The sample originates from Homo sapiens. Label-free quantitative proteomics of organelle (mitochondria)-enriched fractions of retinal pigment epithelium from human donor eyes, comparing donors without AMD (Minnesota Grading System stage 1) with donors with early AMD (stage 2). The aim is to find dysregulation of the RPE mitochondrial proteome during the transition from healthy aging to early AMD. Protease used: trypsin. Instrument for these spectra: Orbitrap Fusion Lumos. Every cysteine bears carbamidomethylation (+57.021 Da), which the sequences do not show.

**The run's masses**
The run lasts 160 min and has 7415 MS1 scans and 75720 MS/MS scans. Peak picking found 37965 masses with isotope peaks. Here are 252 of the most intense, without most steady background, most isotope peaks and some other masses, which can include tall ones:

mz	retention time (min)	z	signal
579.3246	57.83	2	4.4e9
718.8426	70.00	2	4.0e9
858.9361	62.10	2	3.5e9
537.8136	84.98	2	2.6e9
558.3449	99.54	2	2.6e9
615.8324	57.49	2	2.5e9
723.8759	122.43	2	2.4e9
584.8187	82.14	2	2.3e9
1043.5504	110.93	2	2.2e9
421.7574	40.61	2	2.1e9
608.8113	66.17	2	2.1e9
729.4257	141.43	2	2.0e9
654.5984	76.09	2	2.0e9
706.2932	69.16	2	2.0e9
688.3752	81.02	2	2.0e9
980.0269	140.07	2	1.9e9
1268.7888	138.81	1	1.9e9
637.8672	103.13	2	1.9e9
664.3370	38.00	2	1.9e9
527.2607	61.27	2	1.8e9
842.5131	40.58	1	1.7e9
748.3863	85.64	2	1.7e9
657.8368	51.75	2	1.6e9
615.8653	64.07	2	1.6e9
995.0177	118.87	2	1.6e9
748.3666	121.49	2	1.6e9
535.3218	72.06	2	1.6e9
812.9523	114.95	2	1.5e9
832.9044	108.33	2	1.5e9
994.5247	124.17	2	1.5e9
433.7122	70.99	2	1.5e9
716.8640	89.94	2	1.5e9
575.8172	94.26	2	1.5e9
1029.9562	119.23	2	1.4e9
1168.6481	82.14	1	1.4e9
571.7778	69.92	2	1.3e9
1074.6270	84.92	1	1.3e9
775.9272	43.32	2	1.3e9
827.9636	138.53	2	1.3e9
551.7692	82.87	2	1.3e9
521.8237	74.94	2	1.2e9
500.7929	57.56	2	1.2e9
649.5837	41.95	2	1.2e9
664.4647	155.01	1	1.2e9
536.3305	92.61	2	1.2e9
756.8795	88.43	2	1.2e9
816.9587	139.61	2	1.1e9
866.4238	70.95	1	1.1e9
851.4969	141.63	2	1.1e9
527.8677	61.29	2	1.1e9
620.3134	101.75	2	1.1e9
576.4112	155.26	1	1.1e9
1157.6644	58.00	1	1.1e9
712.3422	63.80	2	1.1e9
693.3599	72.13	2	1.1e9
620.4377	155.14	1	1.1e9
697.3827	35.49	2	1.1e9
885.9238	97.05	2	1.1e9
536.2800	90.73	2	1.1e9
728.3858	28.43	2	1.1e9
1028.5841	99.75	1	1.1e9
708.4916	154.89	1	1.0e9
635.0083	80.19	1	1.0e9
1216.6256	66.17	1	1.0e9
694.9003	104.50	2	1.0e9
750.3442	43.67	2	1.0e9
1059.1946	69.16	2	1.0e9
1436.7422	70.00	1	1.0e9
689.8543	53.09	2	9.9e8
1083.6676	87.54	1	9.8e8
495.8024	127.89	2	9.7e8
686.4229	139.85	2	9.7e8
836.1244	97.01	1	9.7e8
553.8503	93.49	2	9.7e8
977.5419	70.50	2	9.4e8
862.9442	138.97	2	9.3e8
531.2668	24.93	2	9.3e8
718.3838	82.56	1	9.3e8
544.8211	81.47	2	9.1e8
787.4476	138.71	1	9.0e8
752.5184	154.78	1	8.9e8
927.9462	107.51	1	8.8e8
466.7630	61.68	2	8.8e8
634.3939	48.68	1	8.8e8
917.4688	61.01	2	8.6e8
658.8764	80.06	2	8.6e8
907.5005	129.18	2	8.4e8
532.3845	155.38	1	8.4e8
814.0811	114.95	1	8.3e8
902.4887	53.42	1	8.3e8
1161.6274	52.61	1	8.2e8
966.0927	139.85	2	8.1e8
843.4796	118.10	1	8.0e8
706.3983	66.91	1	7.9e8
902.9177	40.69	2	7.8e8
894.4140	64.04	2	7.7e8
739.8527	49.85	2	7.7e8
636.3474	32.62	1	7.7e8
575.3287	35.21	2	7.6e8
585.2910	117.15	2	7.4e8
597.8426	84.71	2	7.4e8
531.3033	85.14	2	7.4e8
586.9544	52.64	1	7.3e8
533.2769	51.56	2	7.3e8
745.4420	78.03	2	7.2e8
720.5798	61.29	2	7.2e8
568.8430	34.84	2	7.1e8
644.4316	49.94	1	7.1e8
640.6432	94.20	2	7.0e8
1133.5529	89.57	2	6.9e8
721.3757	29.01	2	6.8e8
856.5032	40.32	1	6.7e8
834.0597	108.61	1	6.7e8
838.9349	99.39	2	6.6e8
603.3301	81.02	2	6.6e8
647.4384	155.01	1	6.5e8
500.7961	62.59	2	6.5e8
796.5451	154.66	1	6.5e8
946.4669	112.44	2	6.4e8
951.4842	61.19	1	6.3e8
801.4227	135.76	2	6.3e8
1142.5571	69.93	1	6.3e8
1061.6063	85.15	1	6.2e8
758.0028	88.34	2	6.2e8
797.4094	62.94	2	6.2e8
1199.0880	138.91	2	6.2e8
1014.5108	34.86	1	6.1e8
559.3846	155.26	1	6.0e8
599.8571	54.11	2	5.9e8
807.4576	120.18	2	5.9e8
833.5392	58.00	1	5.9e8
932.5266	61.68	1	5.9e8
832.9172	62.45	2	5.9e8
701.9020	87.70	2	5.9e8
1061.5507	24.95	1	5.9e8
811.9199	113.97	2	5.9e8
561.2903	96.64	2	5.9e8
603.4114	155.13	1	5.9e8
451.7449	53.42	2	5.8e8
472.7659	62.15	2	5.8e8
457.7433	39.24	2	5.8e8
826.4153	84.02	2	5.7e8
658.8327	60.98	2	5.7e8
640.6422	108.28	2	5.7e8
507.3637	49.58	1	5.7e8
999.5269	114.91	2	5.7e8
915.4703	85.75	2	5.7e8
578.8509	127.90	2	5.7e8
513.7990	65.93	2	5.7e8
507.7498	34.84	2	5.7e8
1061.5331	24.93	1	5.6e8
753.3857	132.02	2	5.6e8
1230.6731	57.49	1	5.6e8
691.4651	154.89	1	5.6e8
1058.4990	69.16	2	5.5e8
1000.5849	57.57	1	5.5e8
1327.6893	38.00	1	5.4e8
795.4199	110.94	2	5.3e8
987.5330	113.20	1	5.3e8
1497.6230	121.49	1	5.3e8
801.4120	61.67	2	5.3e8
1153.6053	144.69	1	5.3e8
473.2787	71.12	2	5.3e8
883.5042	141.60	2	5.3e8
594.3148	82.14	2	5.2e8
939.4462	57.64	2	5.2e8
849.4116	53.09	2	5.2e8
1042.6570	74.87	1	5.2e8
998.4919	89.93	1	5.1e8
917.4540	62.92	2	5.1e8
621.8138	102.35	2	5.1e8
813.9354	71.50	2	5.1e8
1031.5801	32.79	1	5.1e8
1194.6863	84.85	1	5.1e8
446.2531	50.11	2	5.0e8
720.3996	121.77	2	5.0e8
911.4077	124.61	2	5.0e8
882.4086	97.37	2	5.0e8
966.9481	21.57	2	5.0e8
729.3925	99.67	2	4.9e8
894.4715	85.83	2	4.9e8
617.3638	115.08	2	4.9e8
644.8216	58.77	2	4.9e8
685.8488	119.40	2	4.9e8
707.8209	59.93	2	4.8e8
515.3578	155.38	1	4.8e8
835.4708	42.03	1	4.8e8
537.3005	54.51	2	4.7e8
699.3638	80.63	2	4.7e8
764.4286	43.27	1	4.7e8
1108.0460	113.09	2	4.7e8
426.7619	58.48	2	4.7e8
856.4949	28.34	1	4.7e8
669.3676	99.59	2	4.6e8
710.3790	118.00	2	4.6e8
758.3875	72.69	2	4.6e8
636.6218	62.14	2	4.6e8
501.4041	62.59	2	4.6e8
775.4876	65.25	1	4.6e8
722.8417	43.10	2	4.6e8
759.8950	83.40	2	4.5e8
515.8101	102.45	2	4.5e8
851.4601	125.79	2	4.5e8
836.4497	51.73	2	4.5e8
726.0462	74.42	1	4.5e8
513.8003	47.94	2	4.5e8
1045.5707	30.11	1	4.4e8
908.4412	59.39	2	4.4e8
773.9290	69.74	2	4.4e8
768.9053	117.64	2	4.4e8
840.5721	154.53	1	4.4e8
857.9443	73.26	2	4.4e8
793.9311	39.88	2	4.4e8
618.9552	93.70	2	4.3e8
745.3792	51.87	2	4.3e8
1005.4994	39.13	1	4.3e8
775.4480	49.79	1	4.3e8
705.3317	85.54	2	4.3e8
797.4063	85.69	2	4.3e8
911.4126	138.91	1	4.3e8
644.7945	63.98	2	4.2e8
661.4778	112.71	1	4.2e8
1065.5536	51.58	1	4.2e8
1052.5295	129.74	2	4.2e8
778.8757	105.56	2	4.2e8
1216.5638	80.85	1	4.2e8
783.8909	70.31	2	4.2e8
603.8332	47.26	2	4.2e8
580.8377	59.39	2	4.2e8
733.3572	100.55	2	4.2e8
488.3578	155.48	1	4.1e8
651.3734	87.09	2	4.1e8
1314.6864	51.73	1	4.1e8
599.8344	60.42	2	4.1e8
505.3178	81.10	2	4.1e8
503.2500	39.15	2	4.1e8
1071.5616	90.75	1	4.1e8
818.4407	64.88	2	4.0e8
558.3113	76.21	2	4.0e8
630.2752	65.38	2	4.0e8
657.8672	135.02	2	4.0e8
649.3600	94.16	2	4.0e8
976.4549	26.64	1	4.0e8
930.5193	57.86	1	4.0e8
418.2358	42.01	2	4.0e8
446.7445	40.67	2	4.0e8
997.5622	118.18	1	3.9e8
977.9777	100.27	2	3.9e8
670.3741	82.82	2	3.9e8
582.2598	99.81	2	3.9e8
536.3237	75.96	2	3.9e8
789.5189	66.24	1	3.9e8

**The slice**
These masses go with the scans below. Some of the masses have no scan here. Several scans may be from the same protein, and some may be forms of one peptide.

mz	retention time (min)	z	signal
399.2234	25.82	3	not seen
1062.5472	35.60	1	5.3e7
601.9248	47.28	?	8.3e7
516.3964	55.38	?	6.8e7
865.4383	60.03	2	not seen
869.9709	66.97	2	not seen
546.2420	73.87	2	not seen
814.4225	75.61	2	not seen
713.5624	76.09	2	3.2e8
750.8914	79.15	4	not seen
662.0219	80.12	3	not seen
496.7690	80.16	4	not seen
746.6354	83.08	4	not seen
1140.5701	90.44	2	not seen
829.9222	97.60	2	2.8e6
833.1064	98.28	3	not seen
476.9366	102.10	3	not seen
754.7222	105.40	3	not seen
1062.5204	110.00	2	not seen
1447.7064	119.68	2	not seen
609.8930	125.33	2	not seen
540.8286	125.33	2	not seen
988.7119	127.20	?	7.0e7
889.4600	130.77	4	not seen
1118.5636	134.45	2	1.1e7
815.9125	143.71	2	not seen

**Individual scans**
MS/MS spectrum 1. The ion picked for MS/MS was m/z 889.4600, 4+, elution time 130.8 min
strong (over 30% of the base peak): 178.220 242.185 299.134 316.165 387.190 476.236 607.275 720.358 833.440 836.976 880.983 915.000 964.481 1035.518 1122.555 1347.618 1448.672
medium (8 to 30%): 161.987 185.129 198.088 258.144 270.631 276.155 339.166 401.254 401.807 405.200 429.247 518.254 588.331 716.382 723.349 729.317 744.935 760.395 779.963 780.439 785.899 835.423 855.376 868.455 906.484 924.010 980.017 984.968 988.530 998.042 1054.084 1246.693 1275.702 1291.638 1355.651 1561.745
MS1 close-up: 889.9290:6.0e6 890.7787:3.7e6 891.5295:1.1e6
Rank 1: LKPAFIKPYGTVTAANSSFLTD[Dehydrated]GASAMLIMAEEK (35%)
Source protein: Trifunctional enzyme subunit beta, mitochondrial (HADHB, P55084), if the peptide is right
Peak annotations: b2+ 242.185; y2-H2O+ 258.144; y2+ 276.155; internal PAF 316.165; y3-H2O+ 387.190; y3+ 405.200; internal PAFI 429.247; y4+ 476.236; y5+ 607.275; y6+ 720.358; b15++ 779.963; y7+ 833.440; b16++ 836.976; b18-H2O++ 915.000; b18++ 924.010; y8+ 964.481; b19-H2O++ 988.530; y9+ 1035.518; b20++ 1054.084; y10+ 1122.555; y13+ 1347.618; y14+ 1448.672; y15+ 1561.745

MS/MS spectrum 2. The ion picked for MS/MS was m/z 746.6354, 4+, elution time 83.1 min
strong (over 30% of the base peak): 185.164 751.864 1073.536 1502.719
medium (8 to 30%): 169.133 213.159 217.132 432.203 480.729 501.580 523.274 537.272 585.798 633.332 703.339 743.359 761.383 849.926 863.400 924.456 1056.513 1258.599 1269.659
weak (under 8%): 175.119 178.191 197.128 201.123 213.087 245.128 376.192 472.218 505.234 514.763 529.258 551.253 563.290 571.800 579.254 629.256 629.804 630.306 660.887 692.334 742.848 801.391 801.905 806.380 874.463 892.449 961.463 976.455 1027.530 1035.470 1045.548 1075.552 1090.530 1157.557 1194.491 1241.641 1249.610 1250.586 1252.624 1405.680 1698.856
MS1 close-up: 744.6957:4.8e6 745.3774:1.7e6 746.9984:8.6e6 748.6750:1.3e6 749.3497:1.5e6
Rank 1: VIPSQEHLNGPLPVPFTN[Ammonia-loss]GEIQKENSR (70%)
Source protein: Na(+)/H(+) exchange regulatory cofactor NHE-RF1 (NHERF1, O14745), if the peptide is right
Peak annotations: internal PV-CO 169.133; y1+ 175.119; a2+ 185.164; internal PV 197.128; b2+ 213.159; y2-NH3+ 245.128; y3+ 376.192; y13+++ 501.580; y4+ 505.234; internal PSQEH 579.254; internal PFTN[Ammonia-loss]GE 629.256; y11++ 629.804; y11++ M+1 630.306; y5+ 633.332; internal PSQEHL 692.334; y12++ 703.339; y13-H2O++ 742.848; y13-NH3++ 743.359; y13++ 751.864; y6+ 761.383; y14++ 801.391; y15++ 849.926; y7+ 874.463; y25+++ 924.456; b10+ 1075.552; y10+ 1157.557; y11+ 1258.599; y12+ 1405.680; y13+ 1502.719; y15+ 1698.856

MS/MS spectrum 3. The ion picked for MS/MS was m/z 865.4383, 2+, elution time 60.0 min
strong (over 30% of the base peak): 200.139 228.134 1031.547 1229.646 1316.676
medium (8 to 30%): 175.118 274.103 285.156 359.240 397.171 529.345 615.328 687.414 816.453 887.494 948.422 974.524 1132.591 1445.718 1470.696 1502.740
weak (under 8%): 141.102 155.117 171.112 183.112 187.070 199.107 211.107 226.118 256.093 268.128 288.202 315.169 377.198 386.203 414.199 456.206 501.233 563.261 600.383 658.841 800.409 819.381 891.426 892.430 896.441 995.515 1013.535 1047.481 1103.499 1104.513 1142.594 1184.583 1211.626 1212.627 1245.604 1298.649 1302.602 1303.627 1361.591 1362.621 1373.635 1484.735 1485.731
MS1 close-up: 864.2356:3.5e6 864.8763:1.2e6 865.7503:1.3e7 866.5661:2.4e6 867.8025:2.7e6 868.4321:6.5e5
Rank 1: NLGESPTGSAESAGIALR (99%)
Source protein: Chloride channel protein 2 (CLCN2, P51788)
Peak annotations: internal LG 171.112; y1+ 175.118; internal GE 187.070; internal PT 199.107; a2+ 200.139; b2-NH3+ 211.107; b2+ 228.134; internal GES-H2O 256.093; b3-NH3+ 268.128; internal GES 274.103; b3+ 285.156; y2+ 288.202; y3+ 359.240; a4+ 386.203; b4-NH3+ 397.171; b4+ 414.199; b5+ 501.233; y5+ 529.345; y6+ 600.383; y13++ 615.328; y14++ 658.841; y7+ 687.414; y8+ 816.453; y9+ 887.494; y10+ 974.524; y11-H2O+ 1013.535; y11+ 1031.547; y12+ 1132.591; y13-H2O+ 1211.626; y13-NH3+ 1212.627; y13+ 1229.646; y14+ 1316.676; y15+ 1445.718; y16-H2O+ 1484.735; y16-H2O+ M+1 1485.731; y16+ 1502.740

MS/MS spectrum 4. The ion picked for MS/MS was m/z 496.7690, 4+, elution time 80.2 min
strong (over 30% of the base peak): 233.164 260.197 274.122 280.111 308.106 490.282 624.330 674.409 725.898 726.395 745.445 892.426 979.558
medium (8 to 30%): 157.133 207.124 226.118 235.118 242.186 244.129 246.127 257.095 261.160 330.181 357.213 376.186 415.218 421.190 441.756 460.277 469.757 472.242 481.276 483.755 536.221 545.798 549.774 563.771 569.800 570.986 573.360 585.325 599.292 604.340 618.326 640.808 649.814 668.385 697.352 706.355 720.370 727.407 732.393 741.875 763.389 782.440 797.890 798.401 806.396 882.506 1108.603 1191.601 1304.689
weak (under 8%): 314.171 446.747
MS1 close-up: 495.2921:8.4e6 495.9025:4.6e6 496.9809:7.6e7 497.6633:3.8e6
Rank 1: LCFLDKVEPHATIAEIK (99%)
Source protein: Very-long-chain enoyl-CoA reductase (TECR, Q9NZ01)
Peak annotations: internal PH-CO 207.124; internal FL-CO 233.164; internal PH 235.118; y2-H2O+ 242.186; internal DK 244.129; a2+ 246.127; y2+ 260.197; internal FL 261.160; b2+ 274.122; internal CF-CO 280.111; internal CF 308.106; internal IAE 314.171; internal LDK 357.213; internal FLD 376.186; internal TIAE 415.218; b3+ 421.190; y8++ 441.756; y4+ 460.277; internal DKVE 472.242; y9-H2O++ 481.276; y9++ 490.282; internal CFLD 536.221; y10-H2O++ 545.798; y15+++ 570.986; y5+ 573.360; y11++ 604.340; y16+++ 624.330; y12++ 668.385; y6+ 674.409; b12-H2O++ 697.352; b12++ 706.355; y13++ 725.898; y13++ M+1 726.395; y7+ 745.445; y14++ 782.440; y8+ 882.506; y9+ 979.558; y10+ 1108.603

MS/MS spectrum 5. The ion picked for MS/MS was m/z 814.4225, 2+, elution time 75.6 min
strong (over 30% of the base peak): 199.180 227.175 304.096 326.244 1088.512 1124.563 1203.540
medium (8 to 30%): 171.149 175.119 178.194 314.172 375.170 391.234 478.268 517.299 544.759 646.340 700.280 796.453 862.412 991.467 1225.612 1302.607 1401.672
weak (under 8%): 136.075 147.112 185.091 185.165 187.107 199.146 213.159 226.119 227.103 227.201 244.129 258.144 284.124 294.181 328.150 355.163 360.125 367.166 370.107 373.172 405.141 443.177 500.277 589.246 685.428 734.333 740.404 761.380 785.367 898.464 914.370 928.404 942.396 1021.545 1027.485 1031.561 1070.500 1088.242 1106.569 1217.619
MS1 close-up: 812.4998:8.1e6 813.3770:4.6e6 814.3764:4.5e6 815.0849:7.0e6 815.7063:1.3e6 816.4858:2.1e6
Rank 1: LLVVDPETDEQLQ[Deamidated]K (80%); else LLVVDPETDEQ[Deamidated]LQK (20%)
Source protein: Na(+)/H(+) exchange regulatory cofactor NHE-RF1 (NHERF1, O14745)
Peak annotations (top candidate): y1+ 147.112; internal VV-CO 171.149; internal LV-CO 185.165; internal VV 199.146; a2+ 199.180; internal LV 213.159; internal PE 227.103; b2+ 227.175; y2-H2O+ 258.144; internal VVD 314.172; b3+ 326.244; internal PET 328.150; internal DPET 443.177; y4-NH3+ 500.277; y4+ 517.299; y9++ 544.759; y5+ 646.340; internal PETDEQ 700.280; y7+ 862.412; y8+ 991.467; y9-H2O+ 1070.500; y9+ 1088.512; y10+ 1203.540; y11+ 1302.607; y12+ 1401.672

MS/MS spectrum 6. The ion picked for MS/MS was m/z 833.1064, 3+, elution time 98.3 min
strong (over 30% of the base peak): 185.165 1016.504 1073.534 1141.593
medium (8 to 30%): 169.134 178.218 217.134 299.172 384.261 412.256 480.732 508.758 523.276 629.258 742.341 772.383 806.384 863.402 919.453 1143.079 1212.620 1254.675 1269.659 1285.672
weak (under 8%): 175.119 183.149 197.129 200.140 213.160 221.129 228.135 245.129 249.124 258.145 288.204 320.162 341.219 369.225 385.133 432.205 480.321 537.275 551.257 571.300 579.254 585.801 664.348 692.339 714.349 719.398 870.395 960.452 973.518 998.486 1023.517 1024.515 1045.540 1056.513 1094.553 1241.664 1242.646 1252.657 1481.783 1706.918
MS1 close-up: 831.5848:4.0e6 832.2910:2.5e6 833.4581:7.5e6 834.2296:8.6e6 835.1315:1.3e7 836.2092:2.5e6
Rank 1: VIPSQEHLNGPLPVPFTN[Ammonia-loss]GEIQK (20%); else VIPSQEHLNGPLPVPFTNGEIQ[Ammonia-loss]K (20%)
Source protein: Na(+)/H(+) exchange regulatory cofactor NHE-RF1 (NHERF1, O14745), if the peptide is right
Peak annotations (top candidate): a2+ 185.165; b2+ 213.160; y2-NH3+ 258.145; internal TN[Ammonia-loss]GE 385.133; y9++ 508.758; internal PSQEH 579.254; internal PFTN[Ammonia-loss]GE 629.258; internal PSQEHL 692.339; y7+ 772.383; y8+ 919.453; y9-H2O+ 998.486; y9+ 1016.504; y20++ 1094.553; y21++ 1143.079; y11+ 1212.620; y16+ 1706.918

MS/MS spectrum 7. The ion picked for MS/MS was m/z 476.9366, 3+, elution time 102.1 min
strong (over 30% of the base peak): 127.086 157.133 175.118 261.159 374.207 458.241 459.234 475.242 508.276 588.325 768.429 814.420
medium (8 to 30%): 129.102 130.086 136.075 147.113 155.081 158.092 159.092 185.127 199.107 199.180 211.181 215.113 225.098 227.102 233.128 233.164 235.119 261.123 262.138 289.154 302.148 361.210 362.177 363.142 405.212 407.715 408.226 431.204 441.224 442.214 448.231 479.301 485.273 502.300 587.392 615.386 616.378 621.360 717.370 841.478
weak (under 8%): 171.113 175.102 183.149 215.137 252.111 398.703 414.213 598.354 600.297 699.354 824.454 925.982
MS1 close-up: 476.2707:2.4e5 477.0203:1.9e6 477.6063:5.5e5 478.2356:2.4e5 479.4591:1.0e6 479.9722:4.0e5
Rank 1: KLPYLPELGWGR (99%)
Source protein: Chloride channel protein 2 (CLCN2, P51788)
Peak annotations: imm. Y 136.075; y1-NH3+ 158.092; imm. W 159.092; y1+ 175.118; y2-NH3+ 215.113; internal LPY 374.207; y7-H2O++ 398.703; y7++ 407.715; internal LGWG 414.213; y4+ 475.242; b4-NH3+ 485.273; b4+ 502.300; a5+ 587.392; y5+ 588.325; b5-NH3+ 598.354; b5+ 615.386; y6-H2O+ 699.354; y6+ 717.370; y7+ 814.420; b7-NH3+ 824.454; b7+ 841.478
Apparently also in the isolation window: AIFLFVDK, charge 2, m/z 476.78; its peaks: y1+ 147.113; b2+ 185.127; y2+ 262.138; y3+ 361.210; y4+ 508.276; y5+ 621.360; y6+ 768.429

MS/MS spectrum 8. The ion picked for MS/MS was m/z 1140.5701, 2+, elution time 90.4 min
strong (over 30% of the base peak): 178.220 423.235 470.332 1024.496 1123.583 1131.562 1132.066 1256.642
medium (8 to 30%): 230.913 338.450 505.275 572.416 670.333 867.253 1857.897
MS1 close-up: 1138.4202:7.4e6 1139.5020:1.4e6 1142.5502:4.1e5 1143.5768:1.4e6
Rank 1: RGITNLCVIGGDGSLTGADTFR (60%)
Source protein: ATP-dependent 6-phosphofructokinase, muscle type (PFKM, P08237), if the peptide is right
Peak annotations: y3+ 423.235; y10+ 1024.496; b11-H2O+ 1123.583; precursor-H2O++ 1131.562; precursor-NH3++ 1132.066; b12+ 1256.642; b19+ 1857.897

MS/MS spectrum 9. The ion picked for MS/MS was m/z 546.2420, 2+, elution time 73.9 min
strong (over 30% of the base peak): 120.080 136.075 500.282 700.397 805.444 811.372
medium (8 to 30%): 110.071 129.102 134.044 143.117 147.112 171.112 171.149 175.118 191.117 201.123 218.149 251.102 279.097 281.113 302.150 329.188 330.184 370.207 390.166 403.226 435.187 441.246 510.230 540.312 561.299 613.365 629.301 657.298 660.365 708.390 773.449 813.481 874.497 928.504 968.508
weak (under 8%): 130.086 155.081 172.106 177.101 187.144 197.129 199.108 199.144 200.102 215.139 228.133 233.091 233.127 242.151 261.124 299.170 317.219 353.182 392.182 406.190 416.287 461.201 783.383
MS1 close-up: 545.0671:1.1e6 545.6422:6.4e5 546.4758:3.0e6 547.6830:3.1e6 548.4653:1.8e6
Rank 1: GSIHDFPGFD (50%)
Source protein: Annexin A6 (ANXA6, P08133), if the peptide is right
Peak annotations: imm. H 110.071; imm. F 120.080; y1+ 134.044; y2+ 281.113; internal FPG 302.150; b8++ 406.190; y4+ 435.187; b5+ 510.230; a6+ 629.301; b6+ 657.298; b8+ 811.372

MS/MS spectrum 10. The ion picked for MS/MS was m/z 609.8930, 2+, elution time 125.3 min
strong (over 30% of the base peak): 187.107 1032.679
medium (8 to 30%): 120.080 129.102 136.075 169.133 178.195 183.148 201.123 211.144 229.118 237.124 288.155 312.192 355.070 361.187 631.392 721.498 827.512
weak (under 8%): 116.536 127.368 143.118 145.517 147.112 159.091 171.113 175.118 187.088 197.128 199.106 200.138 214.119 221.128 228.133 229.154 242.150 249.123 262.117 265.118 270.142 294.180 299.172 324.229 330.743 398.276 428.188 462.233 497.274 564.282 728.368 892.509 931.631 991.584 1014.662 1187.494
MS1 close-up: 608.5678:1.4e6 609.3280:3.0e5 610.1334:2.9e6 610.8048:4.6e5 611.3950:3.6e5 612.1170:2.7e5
Rank 1: not identified

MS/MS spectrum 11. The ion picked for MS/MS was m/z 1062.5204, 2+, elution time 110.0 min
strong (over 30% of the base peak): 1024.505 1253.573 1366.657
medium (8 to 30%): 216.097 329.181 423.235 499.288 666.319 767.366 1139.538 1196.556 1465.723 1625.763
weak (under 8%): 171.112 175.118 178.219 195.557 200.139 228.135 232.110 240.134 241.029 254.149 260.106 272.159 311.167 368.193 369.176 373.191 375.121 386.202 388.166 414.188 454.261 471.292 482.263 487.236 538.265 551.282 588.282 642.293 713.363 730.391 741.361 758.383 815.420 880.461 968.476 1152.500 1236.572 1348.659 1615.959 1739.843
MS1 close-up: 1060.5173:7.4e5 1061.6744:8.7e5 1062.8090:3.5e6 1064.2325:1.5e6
Rank 1: GITNLCVIGGDGSLTGADTFR (99%)
Source protein: ATP-dependent 6-phosphofructokinase, muscle type (PFKM, P08237)
Peak annotations: b2+ 171.112; y1+ 175.118; internal NL-CO 200.139; internal TN 216.097; internal NL 228.135; internal CV-CO 232.110; b3-H2O+ 254.149; internal CV 260.106; b3+ 272.159; internal ITN 329.181; b4-H2O+ 368.193; b4-NH3+ 369.176; internal LCV 373.191; b4+ 386.202; internal NLC 388.166; y3+ 423.235; a5+ 471.292; b5-NH3+ 482.263; b5+ 499.288; y4+ 538.265; b6-NH3+ 642.293; y6+ 666.319; a7+ 730.391; b7-NH3+ 741.361; b7+ 758.383; y7+ 767.366; y8+ 880.461; b10-NH3+ 968.476; y10+ 1024.505; y11+ 1139.538; y12+ 1196.556; y13+ 1253.573; y14-H2O+ 1348.659; y14+ 1366.657; y15+ 1465.723; y16+ 1625.763

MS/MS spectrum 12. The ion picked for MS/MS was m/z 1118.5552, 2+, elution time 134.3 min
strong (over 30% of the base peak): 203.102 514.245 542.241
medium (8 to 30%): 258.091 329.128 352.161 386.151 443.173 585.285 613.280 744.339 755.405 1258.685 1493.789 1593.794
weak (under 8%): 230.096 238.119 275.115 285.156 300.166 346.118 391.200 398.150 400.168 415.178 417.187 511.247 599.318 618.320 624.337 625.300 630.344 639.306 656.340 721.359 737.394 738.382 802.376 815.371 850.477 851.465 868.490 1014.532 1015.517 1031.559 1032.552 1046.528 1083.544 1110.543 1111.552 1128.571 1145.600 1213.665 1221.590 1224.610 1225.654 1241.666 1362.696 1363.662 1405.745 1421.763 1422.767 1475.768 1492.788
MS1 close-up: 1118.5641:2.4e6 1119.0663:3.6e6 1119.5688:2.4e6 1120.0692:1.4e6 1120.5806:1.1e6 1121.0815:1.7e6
Rank 1: IVGNSGLNIYNLYAPCAGGVPS (90%)
Source protein: Lysosomal protective protein (CTSA, P10619)
Peak annotations: y2+ 203.102; internal PC-CO 230.096; internal PC 258.091; internal GLN 285.156; internal APC 329.128; internal CAGG 346.118; internal PCAG 386.151; internal NIY 391.200; internal APCA 400.168; internal PCAGG 443.173; b6-NH3+ 511.247; internal PCAGGV 542.241; b7-NH3+ 624.337; b8-H2O+ 737.394; b8-NH3+ 738.382; y8+ 744.339; b8+ 755.405; y9+ 815.371; b9-H2O+ 850.477; b9-NH3+ 851.465; b9+ 868.490; b10-NH3+ 1014.532; b10+ 1031.559; b11-NH3+ 1128.571; b11+ 1145.600; b12-NH3+ 1241.666; b12+ 1258.685; b13+ 1421.763; b13+ M+1 1422.767; b14-NH3+ 1475.768; b14+ 1492.788; b14+ M+1 1493.789

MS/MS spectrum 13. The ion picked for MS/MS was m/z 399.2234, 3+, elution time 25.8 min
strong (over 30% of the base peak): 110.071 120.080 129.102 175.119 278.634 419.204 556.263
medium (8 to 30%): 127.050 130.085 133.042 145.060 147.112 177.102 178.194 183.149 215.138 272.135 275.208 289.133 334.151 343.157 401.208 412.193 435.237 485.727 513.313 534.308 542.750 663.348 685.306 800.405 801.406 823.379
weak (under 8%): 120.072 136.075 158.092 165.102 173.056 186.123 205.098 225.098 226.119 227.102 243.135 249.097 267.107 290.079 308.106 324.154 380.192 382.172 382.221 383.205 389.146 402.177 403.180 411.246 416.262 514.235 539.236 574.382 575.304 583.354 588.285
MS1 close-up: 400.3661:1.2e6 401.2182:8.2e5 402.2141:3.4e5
Rank 1: no peptide assigned

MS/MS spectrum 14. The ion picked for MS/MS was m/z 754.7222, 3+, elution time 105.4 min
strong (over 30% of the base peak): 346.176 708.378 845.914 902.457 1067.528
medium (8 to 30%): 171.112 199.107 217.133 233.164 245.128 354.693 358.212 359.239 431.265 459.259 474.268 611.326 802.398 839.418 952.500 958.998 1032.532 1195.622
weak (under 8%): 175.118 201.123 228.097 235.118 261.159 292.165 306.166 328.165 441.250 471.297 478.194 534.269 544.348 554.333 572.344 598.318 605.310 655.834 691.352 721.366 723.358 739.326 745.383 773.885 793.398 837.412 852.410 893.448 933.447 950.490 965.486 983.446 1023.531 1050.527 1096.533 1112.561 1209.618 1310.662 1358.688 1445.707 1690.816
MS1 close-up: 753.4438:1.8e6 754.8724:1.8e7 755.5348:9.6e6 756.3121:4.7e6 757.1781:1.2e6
Rank 1: TPFLLSGTSYKDLMPHDLAR (99%)
Source protein: Trifunctional enzyme subunit beta, mitochondrial (HADHB, P55084)
Peak annotations: a2+ 171.112; y1+ 175.118; b2+ 199.107; internal LS 201.123; internal PF-CO 217.133; internal FL-CO 233.164; internal PH 235.118; internal PF 245.128; internal FL 261.159; internal YK 292.165; y5++ 306.166; b3-H2O+ 328.165; b3+ 346.176; y6++ 354.693; internal PFL 358.212; y3+ 359.239; a4+ 431.265; b4-H2O+ 441.250; b4+ 459.259; internal PFLL 471.297; y4+ 474.268; y9++ 534.269; a5+ 544.348; b5-H2O+ 554.333; b5+ 572.344; b11++ 598.318; y5+ 611.326; b12++ 655.834; y6-NH3+ 691.352; y6+ 708.378; y12++ 723.358; y13++ 773.885; y14-H2O++ 793.398; y14++ 802.398; y7+ 839.418; y15++ 845.914; y16-H2O++ 893.448; y16++ 902.457; y17-NH3++ 950.490; y8+ 952.500; y17++ 958.998; y18-H2O++ 1023.531; y18++ 1032.532; b12+ 1310.662; y11+ 1358.688; y12+ 1445.707; y15+ 1690.816

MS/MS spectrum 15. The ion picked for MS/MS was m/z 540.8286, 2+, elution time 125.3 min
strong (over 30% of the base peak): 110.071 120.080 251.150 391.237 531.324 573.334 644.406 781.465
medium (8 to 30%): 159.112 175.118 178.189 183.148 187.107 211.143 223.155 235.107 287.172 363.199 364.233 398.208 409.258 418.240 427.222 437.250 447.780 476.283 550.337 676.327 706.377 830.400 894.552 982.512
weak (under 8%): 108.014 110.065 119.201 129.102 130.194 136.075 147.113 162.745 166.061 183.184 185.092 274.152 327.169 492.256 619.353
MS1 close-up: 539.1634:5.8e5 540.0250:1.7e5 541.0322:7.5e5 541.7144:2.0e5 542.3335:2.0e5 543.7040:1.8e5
Rank 1: SVIHLITAAR (99%)
Source protein: CDP-diacylglycerol--inositol 3-phosphatidyltransferase (CDIPT, O14735)
Peak annotations: imm. H 110.071; a2+ 159.112; y1+ 175.118; b2+ 187.107; internal IH-CO 223.155; internal IH 251.150; internal IHL 364.233; y7++ 391.237; a4+ 409.258; y4+ 418.240; b4+ 437.250; y8++ 447.780; y5+ 531.324; b5+ 550.337; y6+ 644.406; y7+ 781.465; y8+ 894.552

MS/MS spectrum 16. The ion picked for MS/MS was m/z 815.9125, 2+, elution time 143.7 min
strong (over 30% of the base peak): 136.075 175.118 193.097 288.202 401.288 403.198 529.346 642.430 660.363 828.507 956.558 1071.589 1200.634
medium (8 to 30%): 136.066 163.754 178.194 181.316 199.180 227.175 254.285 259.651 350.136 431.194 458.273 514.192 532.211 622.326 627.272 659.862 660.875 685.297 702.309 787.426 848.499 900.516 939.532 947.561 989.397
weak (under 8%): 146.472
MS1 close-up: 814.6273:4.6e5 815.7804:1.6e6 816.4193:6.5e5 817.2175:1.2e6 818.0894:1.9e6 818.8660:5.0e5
Rank 1: [Gln->pyro-Glu]-QVGYEDQWLQLLR (99%)
Source protein: Multifunctional procollagen lysine hydroxylase and glycosyltransferase LH3 (PLOD3, O60568)
Peak annotations: imm. Y 136.075; y1+ 175.118; b2-H2O+ 193.097; internal LL-CO 199.180; internal LL 227.175; y2+ 288.202; internal GYE 350.136; y3+ 401.288; a4+ 403.198; b4+ 431.194; y4+ 529.346; y5+ 642.430; y6+ 828.507; y7-NH3+ 939.532; y7+ 956.558; b8+ 989.397; y8+ 1071.589; y9+ 1200.634

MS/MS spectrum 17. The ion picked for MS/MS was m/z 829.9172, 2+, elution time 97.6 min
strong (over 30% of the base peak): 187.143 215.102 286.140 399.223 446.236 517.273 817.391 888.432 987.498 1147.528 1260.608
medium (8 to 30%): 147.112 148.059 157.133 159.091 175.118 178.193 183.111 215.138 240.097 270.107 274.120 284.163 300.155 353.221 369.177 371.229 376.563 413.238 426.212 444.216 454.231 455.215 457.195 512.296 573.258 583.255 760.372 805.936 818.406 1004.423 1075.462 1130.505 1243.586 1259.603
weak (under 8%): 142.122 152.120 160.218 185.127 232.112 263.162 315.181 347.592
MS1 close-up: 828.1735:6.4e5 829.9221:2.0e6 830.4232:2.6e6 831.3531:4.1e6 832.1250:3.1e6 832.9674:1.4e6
Rank 1: VDAILCVAGGWAGGNAK (99%)
Source protein: Dihydropteridine reductase (QDPR, P09417)
Peak annotations: y1+ 147.112; internal AI-CO 157.133; imm. W 159.091; internal AI 185.127; b2+ 215.102; internal LC 274.120; b3+ 286.140; internal DAI 300.155; a4+ 371.229; b4+ 399.223; internal DAIL 413.238; y5+ 446.236; y6+ 517.273; y8+ 760.372; y9+ 817.391; y10+ 888.432; y11+ 987.498; y12-NH3+ 1130.505; y12+ 1147.528; y13-NH3+ 1243.586; y13+ 1260.608

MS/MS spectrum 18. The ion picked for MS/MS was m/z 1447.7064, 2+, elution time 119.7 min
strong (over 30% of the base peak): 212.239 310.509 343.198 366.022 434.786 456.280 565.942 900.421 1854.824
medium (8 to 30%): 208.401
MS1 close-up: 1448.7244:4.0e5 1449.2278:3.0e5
Rank 1: LGLTAIQTQNPGFYYQQAAYYAQER (60%)
Source protein: Trafficking protein particle complex subunit 11 (TRAPPC11, Q7Z392), if the peptide is right
Peak annotations: internal IQT 343.198; b5+ 456.280; y7+ 900.421; y15+ 1854.824

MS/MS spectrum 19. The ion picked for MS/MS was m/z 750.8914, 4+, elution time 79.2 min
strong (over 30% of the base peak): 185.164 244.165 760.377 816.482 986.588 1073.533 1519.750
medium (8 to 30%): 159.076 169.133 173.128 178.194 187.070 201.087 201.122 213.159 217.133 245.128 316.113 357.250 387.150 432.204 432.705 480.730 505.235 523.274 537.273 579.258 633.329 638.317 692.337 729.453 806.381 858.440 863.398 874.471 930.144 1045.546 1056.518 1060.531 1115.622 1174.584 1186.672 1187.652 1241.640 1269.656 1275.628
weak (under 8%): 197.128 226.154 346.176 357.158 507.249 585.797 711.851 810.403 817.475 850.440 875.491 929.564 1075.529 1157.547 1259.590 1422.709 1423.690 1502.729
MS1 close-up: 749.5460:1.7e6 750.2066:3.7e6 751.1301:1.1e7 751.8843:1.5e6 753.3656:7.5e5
Rank 1: VIPSQEHLNGPLPVPFTNGEIQKENSR (90%)
Source protein: Na(+)/H(+) exchange regulatory cofactor NHE-RF1 (NHERF1, O14745)
Peak annotations: a2+ 185.164; b2+ 213.159; y2-NH3+ 245.128; internal PFT 346.176; y4+ 505.235; y13+++ 507.249; y5+ 633.329; y11++ 638.317; internal PSQEHL 692.337; y12++ 711.851; y13++ 760.377; y15++ 858.440; y7+ 874.471; y25+++ 930.144; y9+ 1060.531; y10-NH3+ 1157.547; y10+ 1174.584; y11+ 1275.628; y12+ 1422.709; y13-NH3+ 1502.729; y13+ 1519.750
Apparently also in the isolation window: DAEAEGLSGTTLLPK, charge 2, m/z 751.39; its peaks: b2+ 187.070; y2+ 244.165; b3+ 316.113; y3+ 357.250; b4+ 387.150; y7+ 729.453; y8+ 816.482; y9+ 929.564; y10+ 986.588; y11+ 1115.622; y12+ 1186.672

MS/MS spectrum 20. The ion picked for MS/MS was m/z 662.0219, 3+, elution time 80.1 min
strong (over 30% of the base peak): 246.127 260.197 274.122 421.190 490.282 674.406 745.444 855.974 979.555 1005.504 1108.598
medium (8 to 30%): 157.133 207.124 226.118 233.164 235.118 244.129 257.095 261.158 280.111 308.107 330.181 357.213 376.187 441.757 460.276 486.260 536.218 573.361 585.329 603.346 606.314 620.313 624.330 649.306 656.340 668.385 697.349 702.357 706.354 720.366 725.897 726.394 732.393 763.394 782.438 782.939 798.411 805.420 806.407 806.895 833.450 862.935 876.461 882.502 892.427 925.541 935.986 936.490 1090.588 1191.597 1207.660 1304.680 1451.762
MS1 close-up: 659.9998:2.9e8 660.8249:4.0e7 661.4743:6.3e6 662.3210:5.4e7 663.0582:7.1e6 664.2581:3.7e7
Same neutral mass as scan 4, at another charge and at about the same time. Recurring here: that scan's y8++, y9+, y9++, y10+, y12++, y13++, y14++ and y16+++.
Rank 1: LCFLDKVEPHATIAEIK (99%)
Source protein: Very-long-chain enoyl-CoA reductase (TECR, Q9NZ01)
Peak annotations: internal PH-CO 207.124; internal FL-CO 233.164; internal PH 235.118; internal DK 244.129; a2+ 246.127; y2+ 260.197; internal FL 261.158; b2+ 274.122; internal CF-CO 280.111; internal CF 308.107; internal LDK 357.213; internal FLD 376.187; b3+ 421.190; y8++ 441.757; y4+ 460.276; y9++ 490.282; internal CFLD 536.218; y5+ 573.361; b10++ 620.313; y16+++ 624.330; b5+ 649.306; y12++ 668.385; y6+ 674.406; b12-H2O++ 697.349; b12++ 706.354; y13++ 725.897; y13++ M+1 726.394; y7+ 745.444; y14++ 782.438; y14++ M+1 782.939; b14++ 798.411; y15++ 855.974; b15++ 862.935; b7+ 876.461; y8+ 882.502; y16++ 935.986; y16++ M+1 936.490; y9+ 979.555; b8+ 1005.504; y10-H2O+ 1090.588; y10+ 1108.598; y11+ 1207.660

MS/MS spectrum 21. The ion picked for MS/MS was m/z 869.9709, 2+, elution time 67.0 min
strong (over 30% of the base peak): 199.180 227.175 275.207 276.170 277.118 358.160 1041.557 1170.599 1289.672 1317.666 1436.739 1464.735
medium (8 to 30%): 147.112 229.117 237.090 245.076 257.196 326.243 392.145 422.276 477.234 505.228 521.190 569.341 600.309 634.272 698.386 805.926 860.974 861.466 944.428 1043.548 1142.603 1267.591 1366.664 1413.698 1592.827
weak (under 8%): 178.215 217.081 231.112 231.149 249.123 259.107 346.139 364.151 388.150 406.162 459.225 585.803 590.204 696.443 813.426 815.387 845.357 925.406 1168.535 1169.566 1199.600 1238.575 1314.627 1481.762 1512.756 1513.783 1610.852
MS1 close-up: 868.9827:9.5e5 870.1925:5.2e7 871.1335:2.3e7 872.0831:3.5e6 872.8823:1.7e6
Rank 1: LLVVDRETDEFFKK (99%)
Source protein: Na(+)/H(+) exchange regulatory cofactor NHE-RF1 (NHERF1, O14745)
Peak annotations: y1+ 147.112; a2+ 199.180; internal TD 217.081; b2+ 227.175; internal DE 245.076; internal EF-CO 249.123; y2-H2O+ 257.196; internal EF-H2O 259.107; y2+ 275.207; internal FK 276.170; internal EF 277.118; b3+ 326.243; internal DEF 392.145; y3+ 422.276; y4+ 569.341; b10++ 585.803; y9++ 600.309; b6+ 696.443; y5+ 698.386; precursor-H2O++ 860.974; precursor-NH3++ 861.466; b9+ 1041.557; a10+ 1142.603; b10+ 1170.599; y9+ 1199.600; a11+ 1289.672; y10+ 1314.627; b11+ 1317.666; y11+ 1413.698; a12+ 1436.739; b12+ 1464.735; y12+ 1512.756; b13+ 1592.827

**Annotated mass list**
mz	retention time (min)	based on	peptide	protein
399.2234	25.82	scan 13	unassigned	-
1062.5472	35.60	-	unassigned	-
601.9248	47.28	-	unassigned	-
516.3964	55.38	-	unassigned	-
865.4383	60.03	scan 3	NLGESPTGSAESAGIALR	CLCN2
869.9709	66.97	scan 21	LLVVDRETDEFFKK	NHERF1
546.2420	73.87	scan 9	GSIHDFPGFD (uncertain)	ANXA6, if the peptide is right
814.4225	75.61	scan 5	LLVVDPETDEQLQ[Deamidated]K (site uncertain)	NHERF1
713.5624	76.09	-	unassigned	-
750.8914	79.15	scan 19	VIPSQEHLNGPLPVPFTNGEIQKENSR	NHERF1
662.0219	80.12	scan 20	LCFLDKVEPHATIAEIK	TECR
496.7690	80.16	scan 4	LCFLDKVEPHATIAEIK	TECR
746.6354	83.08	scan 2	VIPSQEHLNGPLPVPFTN[Ammonia-loss]GEIQKENSR (uncertain)	NHERF1, if the peptide is right
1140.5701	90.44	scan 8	RGITNLCVIGGDGSLTGADTFR (uncertain)	PFKM, if the peptide is right
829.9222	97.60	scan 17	VDAILCVAGGWAGGNAK	QDPR
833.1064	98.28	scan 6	VIPSQEHLNGPLPVPFTN[Ammonia-loss]GEIQK (only a guess)	NHERF1, if the peptide is right
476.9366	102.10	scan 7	KLPYLPELGWGR	CLCN2
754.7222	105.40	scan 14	TPFLLSGTSYKDLMPHDLAR	HADHB
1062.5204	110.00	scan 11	GITNLCVIGGDGSLTGADTFR	PFKM
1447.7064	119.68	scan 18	LGLTAIQTQNPGFYYQQAAYYAQER (uncertain)	TRAPPC11, if the peptide is right
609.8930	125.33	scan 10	unassigned	-
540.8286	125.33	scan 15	SVIHLITAAR	CDIPT
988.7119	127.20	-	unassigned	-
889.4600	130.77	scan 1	LKPAFIKPYGTVTAANSSFLTD[Dehydrated]GASAMLIMAEEK (only a guess)	HADHB, if the peptide is right
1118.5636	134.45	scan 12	IVGNSGLNIYNLYAPCAGGVPS	CTSA
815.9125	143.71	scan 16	[Gln->pyro-Glu]-QVGYEDQWLQLLR	PLOD3

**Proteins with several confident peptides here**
- Scans 3 and 7: 2 peptides of Chloride channel protein 2 (CLCN2, P51788). These scans cover residues 561-572 and 708-725 of its 898 residues.
- Scans 5, 19 and 21: 3 peptides of Na(+)/H(+) exchange regulatory cofactor NHE-RF1 (NHERF1, O14745). These scans cover residues 88-101, 228-241 and 244-270 of its 358 residues. Scans 2 and 6 may belong here too.